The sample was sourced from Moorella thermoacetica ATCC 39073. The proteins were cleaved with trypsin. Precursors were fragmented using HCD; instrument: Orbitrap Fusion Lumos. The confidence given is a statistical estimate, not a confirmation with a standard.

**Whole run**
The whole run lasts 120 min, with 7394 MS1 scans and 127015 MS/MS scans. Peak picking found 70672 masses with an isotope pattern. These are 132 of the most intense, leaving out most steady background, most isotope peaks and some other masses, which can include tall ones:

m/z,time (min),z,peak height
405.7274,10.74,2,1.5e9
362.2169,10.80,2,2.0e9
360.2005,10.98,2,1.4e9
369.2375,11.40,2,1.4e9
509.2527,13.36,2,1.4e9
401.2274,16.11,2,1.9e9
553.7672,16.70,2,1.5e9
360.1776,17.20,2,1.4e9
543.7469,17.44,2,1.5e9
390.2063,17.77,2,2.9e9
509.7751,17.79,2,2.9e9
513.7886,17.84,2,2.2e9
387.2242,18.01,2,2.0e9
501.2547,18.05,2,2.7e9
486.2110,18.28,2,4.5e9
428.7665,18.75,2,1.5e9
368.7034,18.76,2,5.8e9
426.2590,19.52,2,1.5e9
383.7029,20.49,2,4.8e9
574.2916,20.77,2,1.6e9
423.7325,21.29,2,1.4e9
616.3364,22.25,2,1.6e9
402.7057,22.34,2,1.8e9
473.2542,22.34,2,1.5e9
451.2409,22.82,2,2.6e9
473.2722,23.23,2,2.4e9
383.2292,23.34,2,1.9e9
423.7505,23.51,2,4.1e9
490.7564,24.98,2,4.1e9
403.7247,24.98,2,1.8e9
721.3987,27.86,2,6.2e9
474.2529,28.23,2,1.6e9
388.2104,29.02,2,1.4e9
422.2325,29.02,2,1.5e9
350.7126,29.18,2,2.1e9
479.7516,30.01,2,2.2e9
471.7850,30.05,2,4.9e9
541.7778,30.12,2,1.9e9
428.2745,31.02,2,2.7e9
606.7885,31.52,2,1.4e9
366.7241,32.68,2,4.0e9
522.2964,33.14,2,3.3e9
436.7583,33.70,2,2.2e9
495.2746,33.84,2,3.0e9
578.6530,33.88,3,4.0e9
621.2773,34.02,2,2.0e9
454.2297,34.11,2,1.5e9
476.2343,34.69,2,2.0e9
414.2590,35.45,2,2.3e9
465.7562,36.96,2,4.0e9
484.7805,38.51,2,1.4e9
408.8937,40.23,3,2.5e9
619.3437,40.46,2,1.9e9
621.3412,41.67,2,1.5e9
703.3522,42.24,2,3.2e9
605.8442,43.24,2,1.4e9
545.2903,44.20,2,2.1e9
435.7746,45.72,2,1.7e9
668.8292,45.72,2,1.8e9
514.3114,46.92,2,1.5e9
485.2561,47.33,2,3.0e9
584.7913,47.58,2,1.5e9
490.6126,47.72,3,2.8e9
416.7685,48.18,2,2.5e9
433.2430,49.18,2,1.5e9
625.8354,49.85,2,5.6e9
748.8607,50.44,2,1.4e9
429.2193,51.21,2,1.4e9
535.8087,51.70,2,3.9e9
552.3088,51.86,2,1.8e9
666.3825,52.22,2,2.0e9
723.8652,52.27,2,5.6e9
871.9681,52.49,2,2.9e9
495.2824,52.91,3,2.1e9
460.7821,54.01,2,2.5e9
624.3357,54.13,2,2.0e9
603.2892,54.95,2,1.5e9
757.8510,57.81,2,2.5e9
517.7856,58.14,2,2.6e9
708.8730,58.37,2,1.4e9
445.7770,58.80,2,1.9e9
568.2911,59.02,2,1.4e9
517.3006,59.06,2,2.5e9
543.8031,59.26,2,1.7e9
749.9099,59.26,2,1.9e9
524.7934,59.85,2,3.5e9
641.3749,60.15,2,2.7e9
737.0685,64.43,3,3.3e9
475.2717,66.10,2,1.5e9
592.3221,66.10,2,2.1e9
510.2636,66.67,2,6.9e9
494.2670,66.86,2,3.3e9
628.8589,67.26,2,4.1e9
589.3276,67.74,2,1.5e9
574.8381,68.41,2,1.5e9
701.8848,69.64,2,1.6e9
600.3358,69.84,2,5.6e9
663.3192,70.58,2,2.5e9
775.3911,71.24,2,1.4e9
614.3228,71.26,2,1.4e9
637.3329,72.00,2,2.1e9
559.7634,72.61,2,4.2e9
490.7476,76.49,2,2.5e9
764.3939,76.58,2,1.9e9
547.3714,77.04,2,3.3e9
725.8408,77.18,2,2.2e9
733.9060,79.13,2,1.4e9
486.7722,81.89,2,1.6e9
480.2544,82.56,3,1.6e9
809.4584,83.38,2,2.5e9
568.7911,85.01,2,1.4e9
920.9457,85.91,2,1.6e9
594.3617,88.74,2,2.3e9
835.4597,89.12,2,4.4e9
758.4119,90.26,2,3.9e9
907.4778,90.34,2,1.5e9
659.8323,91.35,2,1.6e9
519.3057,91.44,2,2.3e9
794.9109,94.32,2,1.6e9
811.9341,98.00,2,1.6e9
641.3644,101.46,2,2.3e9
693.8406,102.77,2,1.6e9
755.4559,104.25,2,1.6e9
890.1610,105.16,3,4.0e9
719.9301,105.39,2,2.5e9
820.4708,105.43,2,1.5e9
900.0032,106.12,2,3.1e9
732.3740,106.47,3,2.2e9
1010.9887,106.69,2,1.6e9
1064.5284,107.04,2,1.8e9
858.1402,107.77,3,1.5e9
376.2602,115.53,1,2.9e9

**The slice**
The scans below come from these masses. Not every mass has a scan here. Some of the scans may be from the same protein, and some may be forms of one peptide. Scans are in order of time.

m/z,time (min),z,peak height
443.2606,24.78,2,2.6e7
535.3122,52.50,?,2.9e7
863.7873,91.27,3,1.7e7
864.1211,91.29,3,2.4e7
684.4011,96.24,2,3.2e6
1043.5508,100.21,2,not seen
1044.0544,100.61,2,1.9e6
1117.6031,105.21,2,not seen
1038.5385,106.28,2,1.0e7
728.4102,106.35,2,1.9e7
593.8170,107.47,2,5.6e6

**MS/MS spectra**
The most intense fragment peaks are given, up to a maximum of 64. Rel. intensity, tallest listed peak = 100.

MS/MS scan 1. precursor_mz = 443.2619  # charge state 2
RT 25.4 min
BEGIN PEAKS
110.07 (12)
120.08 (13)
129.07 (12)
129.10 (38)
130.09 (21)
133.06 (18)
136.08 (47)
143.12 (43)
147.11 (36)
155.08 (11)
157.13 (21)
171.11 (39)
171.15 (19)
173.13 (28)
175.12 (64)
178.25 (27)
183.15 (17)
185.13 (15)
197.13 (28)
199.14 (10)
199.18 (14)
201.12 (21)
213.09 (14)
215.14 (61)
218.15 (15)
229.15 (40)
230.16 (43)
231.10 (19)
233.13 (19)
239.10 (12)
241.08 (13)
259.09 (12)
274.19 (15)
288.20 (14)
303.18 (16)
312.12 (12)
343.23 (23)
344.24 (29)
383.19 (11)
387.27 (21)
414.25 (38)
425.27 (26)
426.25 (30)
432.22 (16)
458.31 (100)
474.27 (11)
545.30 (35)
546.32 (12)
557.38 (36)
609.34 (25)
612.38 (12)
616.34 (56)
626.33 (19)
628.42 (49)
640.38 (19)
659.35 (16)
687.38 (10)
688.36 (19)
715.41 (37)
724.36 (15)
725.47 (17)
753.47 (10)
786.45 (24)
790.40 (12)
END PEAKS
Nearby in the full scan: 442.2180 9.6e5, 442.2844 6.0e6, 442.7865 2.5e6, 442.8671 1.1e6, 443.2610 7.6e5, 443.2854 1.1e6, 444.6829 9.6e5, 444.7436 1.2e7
Candidate sequences:
  VAVALEGAR	99%
Source protein: Phenylalanine--tRNA ligase beta subunit (pheT, Q2RHN8)
Fragment matches: 143.12: a(2), 171.11: b(2), 175.12: y(1), 303.18: y(3), 432.22: y(4), 545.30: y(5), 616.34: y(6), 640.38: b(7), 715.41: y(7), 786.45: y(8)

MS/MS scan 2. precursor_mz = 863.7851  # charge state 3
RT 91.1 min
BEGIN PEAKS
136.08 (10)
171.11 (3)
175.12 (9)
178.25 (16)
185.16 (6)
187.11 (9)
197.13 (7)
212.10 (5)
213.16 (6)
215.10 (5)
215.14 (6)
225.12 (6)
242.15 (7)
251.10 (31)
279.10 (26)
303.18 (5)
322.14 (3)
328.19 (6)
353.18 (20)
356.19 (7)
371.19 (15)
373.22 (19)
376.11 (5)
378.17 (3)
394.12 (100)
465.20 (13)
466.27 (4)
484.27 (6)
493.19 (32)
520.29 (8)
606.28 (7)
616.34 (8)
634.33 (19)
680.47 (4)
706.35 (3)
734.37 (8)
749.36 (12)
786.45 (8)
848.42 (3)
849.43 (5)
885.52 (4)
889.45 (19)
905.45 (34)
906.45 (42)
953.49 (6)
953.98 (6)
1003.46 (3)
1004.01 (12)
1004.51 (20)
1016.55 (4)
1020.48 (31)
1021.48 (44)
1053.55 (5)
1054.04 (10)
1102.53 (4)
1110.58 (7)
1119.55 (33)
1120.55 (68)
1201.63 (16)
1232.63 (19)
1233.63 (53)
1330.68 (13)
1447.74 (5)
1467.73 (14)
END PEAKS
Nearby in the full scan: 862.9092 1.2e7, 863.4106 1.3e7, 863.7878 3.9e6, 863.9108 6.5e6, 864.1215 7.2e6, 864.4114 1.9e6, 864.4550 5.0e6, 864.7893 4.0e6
Compared with scan 1, the neutral mass is about 1703.82 Da heavier. Recurring here: that scan's y(1), y(3), y(6) and y(8).
Candidate sequences:
  ELQLVTGAPNVHEGQMVAVALEGAR	99%
Source protein: Phenylalanine--tRNA ligase beta subunit (pheT, Q2RHN8)
Fragment matches: 175.12: y(1), 215.14: a(2), 225.12: b(2)-H2O, 303.18: y(3), 353.18: b(3)-H2O, 371.19: b(3), 466.27: b(4)-H2O, 484.27: b(4), 616.34: y(6), 734.37: y(14)++, 786.45: y(8), 885.52: y(9), 889.45: y(17)++, 953.49: y(19)++, 1004.01: y(20)++, 1004.51: y(20)++ 13C, 1016.55: y(10), 1053.55: y(21)++, 1201.63: y(12), 1330.68: y(13), 1467.73: y(14)
Another precursor seems to contribute: DYDVIVDGVDNFPTR/2 at m/z 862.91, with 279.10: b(2), 373.22: y(3), 394.12: b(3), 493.19: b(4), 520.29: y(4), 606.28: b(5), 634.33: y(5), 749.36: y(6), 848.42: y(7), 905.45: y(8), 1020.48: y(9), 1119.55: y(10), 1232.63: y(11)

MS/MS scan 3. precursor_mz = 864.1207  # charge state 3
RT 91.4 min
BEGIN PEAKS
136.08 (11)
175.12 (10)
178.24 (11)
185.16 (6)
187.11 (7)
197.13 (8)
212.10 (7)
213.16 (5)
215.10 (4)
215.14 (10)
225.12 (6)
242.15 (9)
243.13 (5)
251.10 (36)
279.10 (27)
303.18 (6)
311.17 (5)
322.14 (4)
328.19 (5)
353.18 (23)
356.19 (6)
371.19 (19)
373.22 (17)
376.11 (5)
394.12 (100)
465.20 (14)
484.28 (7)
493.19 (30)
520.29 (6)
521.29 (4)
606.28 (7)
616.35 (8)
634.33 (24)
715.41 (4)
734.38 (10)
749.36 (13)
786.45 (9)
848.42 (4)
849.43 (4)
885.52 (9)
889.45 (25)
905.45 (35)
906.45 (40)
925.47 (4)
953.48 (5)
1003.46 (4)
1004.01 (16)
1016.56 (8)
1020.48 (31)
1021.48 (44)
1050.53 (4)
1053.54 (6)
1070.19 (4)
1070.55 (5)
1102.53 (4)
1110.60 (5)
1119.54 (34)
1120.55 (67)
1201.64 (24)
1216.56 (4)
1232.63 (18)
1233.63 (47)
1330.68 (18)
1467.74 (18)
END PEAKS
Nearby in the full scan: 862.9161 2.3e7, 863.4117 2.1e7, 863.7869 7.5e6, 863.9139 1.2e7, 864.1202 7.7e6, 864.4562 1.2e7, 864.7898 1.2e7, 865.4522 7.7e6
Candidate sequences:
  ELQLVTGAPNVHEGQMVAVALEGAR as its M+1 isotope	99%
Source protein: Phenylalanine--tRNA ligase beta subunit (pheT, Q2RHN8)
Fragment matches: 175.12: y(1), 215.14: a(2), 225.12: b(2)-H2O, 242.15: internal AVA, 243.13: b(2), 303.18: y(3), 311.17: internal PNV, 353.18: b(3)-H2O, 371.19: b(3), 484.28: b(4), 616.35: y(6), 715.41: y(7), 734.38: y(14)++, 786.45: y(8), 885.52: y(9), 889.45: y(17)++, 953.48: y(19)++, 1004.01: y(20)++, 1016.56: y(10), 1053.54: y(21)++, 1201.64: y(12), 1330.68: y(13), 1467.74: y(14)

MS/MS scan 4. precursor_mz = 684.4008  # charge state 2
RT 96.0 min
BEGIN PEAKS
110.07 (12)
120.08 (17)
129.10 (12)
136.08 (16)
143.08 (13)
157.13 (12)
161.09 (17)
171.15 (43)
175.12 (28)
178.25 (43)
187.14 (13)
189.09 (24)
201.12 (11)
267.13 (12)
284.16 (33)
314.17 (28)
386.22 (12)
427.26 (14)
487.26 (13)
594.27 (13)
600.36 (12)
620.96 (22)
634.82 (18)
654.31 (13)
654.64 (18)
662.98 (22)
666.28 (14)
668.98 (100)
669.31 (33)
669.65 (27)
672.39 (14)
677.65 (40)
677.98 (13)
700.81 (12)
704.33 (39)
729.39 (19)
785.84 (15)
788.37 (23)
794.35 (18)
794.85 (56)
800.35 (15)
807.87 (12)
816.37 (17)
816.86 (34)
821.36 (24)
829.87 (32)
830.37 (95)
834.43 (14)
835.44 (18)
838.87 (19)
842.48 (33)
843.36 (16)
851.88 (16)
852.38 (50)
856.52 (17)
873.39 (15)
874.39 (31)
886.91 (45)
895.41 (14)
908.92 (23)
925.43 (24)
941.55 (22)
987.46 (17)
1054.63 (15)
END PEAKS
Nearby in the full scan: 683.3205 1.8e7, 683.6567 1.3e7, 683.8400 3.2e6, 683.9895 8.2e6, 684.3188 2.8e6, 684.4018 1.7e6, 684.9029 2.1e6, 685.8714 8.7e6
Candidate sequences:
  DVVLVLELTPNR	90%
Source protein: Phenylalanine--tRNA ligase beta subunit (pheT, Q2RHN8)
Fragment matches: 175.12: y(1), 314.17: b(3), 386.22: y(3), 427.26: b(4), 487.26: y(4), 729.39: y(6), 842.48: y(7), 941.55: y(8), 1054.63: y(9)

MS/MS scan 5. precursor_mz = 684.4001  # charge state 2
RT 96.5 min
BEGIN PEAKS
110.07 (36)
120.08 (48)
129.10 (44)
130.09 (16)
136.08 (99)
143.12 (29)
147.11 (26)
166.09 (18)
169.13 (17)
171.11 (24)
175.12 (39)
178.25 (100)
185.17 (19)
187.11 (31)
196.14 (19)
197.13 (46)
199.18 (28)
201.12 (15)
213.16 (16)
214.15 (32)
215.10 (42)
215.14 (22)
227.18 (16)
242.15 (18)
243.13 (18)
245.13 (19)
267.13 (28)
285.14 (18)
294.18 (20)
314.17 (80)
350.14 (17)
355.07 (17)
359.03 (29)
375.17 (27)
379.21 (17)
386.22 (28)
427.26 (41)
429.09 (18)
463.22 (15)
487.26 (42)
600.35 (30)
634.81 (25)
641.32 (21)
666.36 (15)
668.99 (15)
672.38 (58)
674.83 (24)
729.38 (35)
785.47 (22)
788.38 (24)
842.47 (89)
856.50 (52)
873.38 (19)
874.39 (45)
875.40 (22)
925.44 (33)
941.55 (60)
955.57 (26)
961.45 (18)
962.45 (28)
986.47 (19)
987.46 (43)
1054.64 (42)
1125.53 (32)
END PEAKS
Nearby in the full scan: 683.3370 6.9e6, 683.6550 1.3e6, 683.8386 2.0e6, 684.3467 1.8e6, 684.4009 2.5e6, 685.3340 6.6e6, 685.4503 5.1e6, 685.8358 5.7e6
The same precursor as scan 4. Shared peaks include scan 4's b(4), y(1), y(3), y(4), y(6), y(7), y(8) and y(9).
Candidate sequences:
  DVVLVLELTPNR	99%
Source protein: Phenylalanine--tRNA ligase beta subunit (pheT, Q2RHN8)
Fragment matches: 175.12: y(1), 187.11: a(2), 215.10: b(2), 314.17: b(3), 386.22: y(3), 427.26: b(4), 487.26: y(4), 600.35: y(5), 729.38: y(6), 842.47: y(7), 941.55: y(8), 1054.64: y(9)

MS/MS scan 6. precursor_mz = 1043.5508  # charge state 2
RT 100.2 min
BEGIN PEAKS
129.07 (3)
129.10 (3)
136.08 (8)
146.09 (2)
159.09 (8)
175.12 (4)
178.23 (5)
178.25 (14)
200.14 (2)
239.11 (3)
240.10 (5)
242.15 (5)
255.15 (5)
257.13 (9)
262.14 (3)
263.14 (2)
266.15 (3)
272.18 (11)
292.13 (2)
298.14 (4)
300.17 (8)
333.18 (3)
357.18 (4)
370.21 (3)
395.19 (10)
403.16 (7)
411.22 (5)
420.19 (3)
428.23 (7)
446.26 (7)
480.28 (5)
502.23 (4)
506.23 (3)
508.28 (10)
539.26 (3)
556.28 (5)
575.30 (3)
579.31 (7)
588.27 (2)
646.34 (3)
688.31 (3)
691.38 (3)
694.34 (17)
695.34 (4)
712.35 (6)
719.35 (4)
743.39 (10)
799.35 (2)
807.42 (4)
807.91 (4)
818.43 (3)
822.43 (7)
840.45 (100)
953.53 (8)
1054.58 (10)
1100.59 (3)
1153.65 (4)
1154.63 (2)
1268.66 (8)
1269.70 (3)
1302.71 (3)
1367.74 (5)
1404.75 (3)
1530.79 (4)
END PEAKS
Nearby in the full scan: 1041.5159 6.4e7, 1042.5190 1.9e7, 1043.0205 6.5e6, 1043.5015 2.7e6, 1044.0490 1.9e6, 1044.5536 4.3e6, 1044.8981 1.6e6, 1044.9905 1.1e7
Candidate sequences:
  WLQQYVDVTLPPAELADK	99%
Source protein: Phenylalanine--tRNA ligase beta subunit (pheT, Q2RHN8)
Fragment matches: 129.10: y(1)-H2O, 136.08: imm(Y), 159.09: imm(W), 242.15: internal LQ, 257.13: internal QQ, 262.14: y(2), 263.14: internal YV, 266.15: internal PPA, 272.18: a(2), 292.13: internal QY, 298.14: internal PAE, 300.17: b(2), 333.18: y(3), 370.21: internal LQQ, 395.19: internal PPAE, 428.23: b(3), 446.26: y(4), 506.23: internal QYVD, 508.28: internal PPAEL, 539.26: b(4)-NH3, 556.28: b(4), 575.30: y(5), 579.31: internal PPAELA, 646.34: y(6), 719.35: b(5), 743.39: y(7), 818.43: b(6), 822.43: y(8)-H2O, 840.45: y(8), 953.53: y(9), 1054.58: y(10), 1153.65: y(11), 1268.66: y(12), 1367.74: y(13), 1530.79: y(14)

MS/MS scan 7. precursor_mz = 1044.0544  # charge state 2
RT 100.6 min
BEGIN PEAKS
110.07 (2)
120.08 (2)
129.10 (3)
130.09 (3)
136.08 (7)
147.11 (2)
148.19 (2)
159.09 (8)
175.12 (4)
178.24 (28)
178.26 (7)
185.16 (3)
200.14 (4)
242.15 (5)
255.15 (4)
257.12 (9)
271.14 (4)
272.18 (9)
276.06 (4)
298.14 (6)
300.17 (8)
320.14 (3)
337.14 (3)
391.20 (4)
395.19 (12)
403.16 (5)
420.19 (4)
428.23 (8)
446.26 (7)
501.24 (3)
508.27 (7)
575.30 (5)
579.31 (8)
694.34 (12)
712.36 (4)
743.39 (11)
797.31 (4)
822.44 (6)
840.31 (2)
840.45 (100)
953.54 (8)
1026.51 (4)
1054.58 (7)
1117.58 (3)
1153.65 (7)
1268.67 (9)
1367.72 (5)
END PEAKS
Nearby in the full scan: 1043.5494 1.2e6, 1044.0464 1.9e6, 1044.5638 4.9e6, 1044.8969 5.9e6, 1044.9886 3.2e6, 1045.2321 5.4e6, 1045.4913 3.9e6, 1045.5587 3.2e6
Candidate sequences:
  WLQQYVDVTLPPAELADK as its M+1 isotope	98%
Source protein: Phenylalanine--tRNA ligase beta subunit (pheT, Q2RHN8)
Fragment matches: 129.10: y(1)-H2O, 130.09: y(1)-NH3, 136.08: imm(Y), 147.11: y(1), 159.09: imm(W), 242.15: internal LQ, 257.12: internal QQ, 272.18: a(2), 298.14: internal PAE, 300.17: b(2), 391.20: internal QYV, 395.19: internal PPAE, 420.19: internal QQY, 428.23: b(3), 446.26: y(4), 508.27: internal PPAEL, 575.30: y(5), 743.39: y(7), 822.44: y(8)-H2O, 840.45: y(8), 953.54: y(9), 1054.58: y(10), 1153.65: y(11), 1268.67: y(12)

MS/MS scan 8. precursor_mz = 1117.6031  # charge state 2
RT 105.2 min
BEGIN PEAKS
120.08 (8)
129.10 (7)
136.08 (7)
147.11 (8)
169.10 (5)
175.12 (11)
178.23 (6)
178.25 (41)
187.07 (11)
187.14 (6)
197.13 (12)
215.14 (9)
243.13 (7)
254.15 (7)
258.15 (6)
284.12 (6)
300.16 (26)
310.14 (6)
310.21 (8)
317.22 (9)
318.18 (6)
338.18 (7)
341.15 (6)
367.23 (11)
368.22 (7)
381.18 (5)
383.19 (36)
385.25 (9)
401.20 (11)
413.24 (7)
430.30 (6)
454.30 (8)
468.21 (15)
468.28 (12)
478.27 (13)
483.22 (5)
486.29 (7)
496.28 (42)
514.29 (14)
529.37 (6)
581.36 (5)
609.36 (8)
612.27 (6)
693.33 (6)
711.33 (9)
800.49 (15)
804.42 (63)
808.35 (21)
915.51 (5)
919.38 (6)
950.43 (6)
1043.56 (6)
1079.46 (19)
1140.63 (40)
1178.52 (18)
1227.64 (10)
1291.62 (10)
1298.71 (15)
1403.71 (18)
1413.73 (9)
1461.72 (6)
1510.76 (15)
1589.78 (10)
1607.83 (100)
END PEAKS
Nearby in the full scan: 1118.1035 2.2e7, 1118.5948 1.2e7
Candidate sequences:
  EGIITLPPDASPGADAAEVLGLK	99%
Source protein: Phenylalanine--tRNA ligase beta subunit (pheT, Q2RHN8)
Fragment matches: 129.10: y(1)-H2O, 147.11: y(1), 187.07: b(2), 187.14: internal IT-CO, 197.13: internal IT-H2O, 215.14: internal IT, 284.12: internal PDA, 300.16: b(3), 310.14: internal PPD, 317.22: y(3), 341.15: internal PGAD, 381.18: internal PPDA, 385.25: a(4), 413.24: b(4), 430.30: y(4), 468.21: internal PPDAS, 483.22: internal PGADAA, 486.29: a(5), 496.28: b(5)-H2O, 514.29: b(5), 529.37: y(5), 609.36: b(6)-H2O, 800.49: y(8), 804.42: y(17)++, 915.51: y(9), 1043.56: y(11), 1140.63: y(12), 1227.64: y(13), 1298.71: y(14), 1413.73: y(15), 1510.76: y(16), 1607.83: y(17)

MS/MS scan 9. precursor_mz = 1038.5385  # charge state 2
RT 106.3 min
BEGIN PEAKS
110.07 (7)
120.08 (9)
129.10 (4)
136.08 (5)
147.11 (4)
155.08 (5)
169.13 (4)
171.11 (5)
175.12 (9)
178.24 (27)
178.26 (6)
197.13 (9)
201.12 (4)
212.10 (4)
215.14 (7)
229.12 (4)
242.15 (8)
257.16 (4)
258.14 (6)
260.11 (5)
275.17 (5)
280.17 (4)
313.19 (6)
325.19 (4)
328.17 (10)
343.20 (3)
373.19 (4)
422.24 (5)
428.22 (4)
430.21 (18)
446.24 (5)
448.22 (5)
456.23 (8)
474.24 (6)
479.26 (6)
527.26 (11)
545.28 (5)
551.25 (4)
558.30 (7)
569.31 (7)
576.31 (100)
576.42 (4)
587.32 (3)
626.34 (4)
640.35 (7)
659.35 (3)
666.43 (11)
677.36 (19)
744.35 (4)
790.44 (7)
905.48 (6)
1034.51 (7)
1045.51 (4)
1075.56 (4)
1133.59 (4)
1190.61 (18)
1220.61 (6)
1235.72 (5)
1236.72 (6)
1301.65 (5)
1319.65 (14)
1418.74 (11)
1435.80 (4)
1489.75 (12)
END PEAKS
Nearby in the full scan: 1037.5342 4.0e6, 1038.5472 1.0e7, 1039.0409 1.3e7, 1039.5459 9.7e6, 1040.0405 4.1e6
Candidate sequences:
  LTMAGLAVEGVEDLTPGFQK	99%
Source protein: Phenylalanine--tRNA ligase beta subunit (pheT, Q2RHN8)
Fragment matches: 120.08: imm(F), 129.10: y(1)-H2O, 147.11: y(1), 155.08: internal PG, 171.11: internal GL, 197.13: b(2)-H2O, 201.12: internal VE-CO, 215.14: b(2), 229.12: internal VE, 242.15: internal AGL, 257.16: y(2)-H2O, 258.14: y(2)-NH3, 260.11: internal MAG, 275.17: y(2), 313.19: internal AGLA, 328.17: b(3)-H2O, 373.19: internal MAGL, 422.24: y(3), 430.21: internal PGFQ, 446.24: a(5), 456.23: b(5)-H2O, 474.24: b(5), 479.26: y(4), 569.31: b(6)-H2O, 576.31: y(5), 587.32: b(6), 640.35: b(7)-H2O, 659.35: y(6)-H2O, 677.36: y(6), 790.44: y(7), 905.48: y(8), 1034.51: y(9), 1133.59: y(10), 1190.61: y(11), 1301.65: y(12)-H2O, 1319.65: y(12), 1489.75: y(14)

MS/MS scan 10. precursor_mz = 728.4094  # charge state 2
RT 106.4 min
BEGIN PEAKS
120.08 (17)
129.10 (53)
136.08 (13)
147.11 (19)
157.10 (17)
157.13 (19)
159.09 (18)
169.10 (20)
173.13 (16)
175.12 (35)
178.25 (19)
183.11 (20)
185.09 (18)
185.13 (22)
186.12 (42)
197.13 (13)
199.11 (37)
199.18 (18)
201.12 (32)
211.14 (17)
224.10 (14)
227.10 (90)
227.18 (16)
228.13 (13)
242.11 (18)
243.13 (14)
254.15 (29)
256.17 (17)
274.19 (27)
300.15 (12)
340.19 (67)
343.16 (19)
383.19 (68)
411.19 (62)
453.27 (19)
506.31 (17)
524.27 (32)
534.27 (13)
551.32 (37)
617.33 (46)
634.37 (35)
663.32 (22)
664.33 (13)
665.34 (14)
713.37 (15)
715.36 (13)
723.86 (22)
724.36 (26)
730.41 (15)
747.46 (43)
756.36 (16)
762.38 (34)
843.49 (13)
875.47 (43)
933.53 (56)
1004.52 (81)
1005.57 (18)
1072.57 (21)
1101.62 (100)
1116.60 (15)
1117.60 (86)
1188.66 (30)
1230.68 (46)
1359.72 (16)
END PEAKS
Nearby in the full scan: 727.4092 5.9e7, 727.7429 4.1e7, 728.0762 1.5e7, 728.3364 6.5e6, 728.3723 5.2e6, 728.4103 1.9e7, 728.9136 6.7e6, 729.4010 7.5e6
Candidate sequences:
  IGPSPAWLQAFLR	99%
Source protein: Phenylalanine--tRNA ligase beta subunit (pheT, Q2RHN8)
Fragment matches: 120.08: imm(F), 159.09: imm(W), 175.12: y(1), 224.10: internal GPS-H2O, 242.11: internal GPS, 506.31: y(4), 551.32: y(9)++, 634.37: y(5), 747.46: y(6), 933.53: y(7), 1004.52: b(10)-NH3, 1101.62: y(9), 1188.66: y(10)

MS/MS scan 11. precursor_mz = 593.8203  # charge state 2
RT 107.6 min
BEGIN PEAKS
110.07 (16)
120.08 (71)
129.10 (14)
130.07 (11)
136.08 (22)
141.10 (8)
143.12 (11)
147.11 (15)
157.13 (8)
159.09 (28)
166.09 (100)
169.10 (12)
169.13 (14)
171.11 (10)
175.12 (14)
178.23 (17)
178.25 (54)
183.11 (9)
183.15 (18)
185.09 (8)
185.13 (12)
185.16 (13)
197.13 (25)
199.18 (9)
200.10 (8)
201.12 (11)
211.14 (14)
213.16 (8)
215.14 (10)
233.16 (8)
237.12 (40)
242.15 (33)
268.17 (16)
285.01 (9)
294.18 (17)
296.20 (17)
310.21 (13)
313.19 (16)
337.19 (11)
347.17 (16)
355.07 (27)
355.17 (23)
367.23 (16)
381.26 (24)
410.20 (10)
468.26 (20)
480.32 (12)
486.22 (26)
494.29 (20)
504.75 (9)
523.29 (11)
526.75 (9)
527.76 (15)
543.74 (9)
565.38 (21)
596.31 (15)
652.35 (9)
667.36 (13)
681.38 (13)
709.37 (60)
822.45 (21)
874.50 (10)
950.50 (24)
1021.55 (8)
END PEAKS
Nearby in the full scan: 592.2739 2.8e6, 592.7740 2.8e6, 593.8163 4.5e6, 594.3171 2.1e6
Candidate sequences:
  IGPSPAWLQAF	99%
Source protein: Phenylalanine--tRNA ligase beta subunit (pheT, Q2RHN8)
Fragment matches: 120.08: imm(F), 143.12: a(2), 159.09: imm(W), 166.09: y(1), 171.11: b(2), 237.12: y(2), 268.17: b(3), 313.19: internal LQA, 337.19: b(4)-H2O, 347.17: y(3)-H2O, 355.17: internal PAW, 468.26: internal PAWL, 523.29: b(6), 652.35: internal PSPAWL, 667.36: internal PAWLQA, 709.37: b(7), 822.45: b(8), 950.50: b(9), 1021.55: b(10)

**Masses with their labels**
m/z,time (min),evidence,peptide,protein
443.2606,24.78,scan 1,VAVALEGAR,pheT
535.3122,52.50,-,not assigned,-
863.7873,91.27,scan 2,ELQLVTGAPNVHEGQMVAVALEGAR,pheT
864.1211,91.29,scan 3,ELQLVTGAPNVHEGQMVAVALEGAR as its M+1 isotope,pheT
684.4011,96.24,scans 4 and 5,DVVLVLELTPNR,pheT
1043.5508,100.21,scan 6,WLQQYVDVTLPPAELADK,pheT
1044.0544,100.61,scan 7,WLQQYVDVTLPPAELADK as its M+1 isotope,pheT
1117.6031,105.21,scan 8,EGIITLPPDASPGADAAEVLGLK,pheT
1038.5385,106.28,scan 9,LTMAGLAVEGVEDLTPGFQK,pheT
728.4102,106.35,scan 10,IGPSPAWLQAFLR,pheT
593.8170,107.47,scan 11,IGPSPAWLQAF,pheT

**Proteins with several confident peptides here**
- Scans 1, 2, 3, 4, 5, 6, 7, 8, 9, 10 and 11: 8 peptides of Phenylalanine--tRNA ligase beta subunit (pheT, Q2RHN8). These scans cover residues 7-44, 72-96, 136-170 and 232-244 of its 803 residues.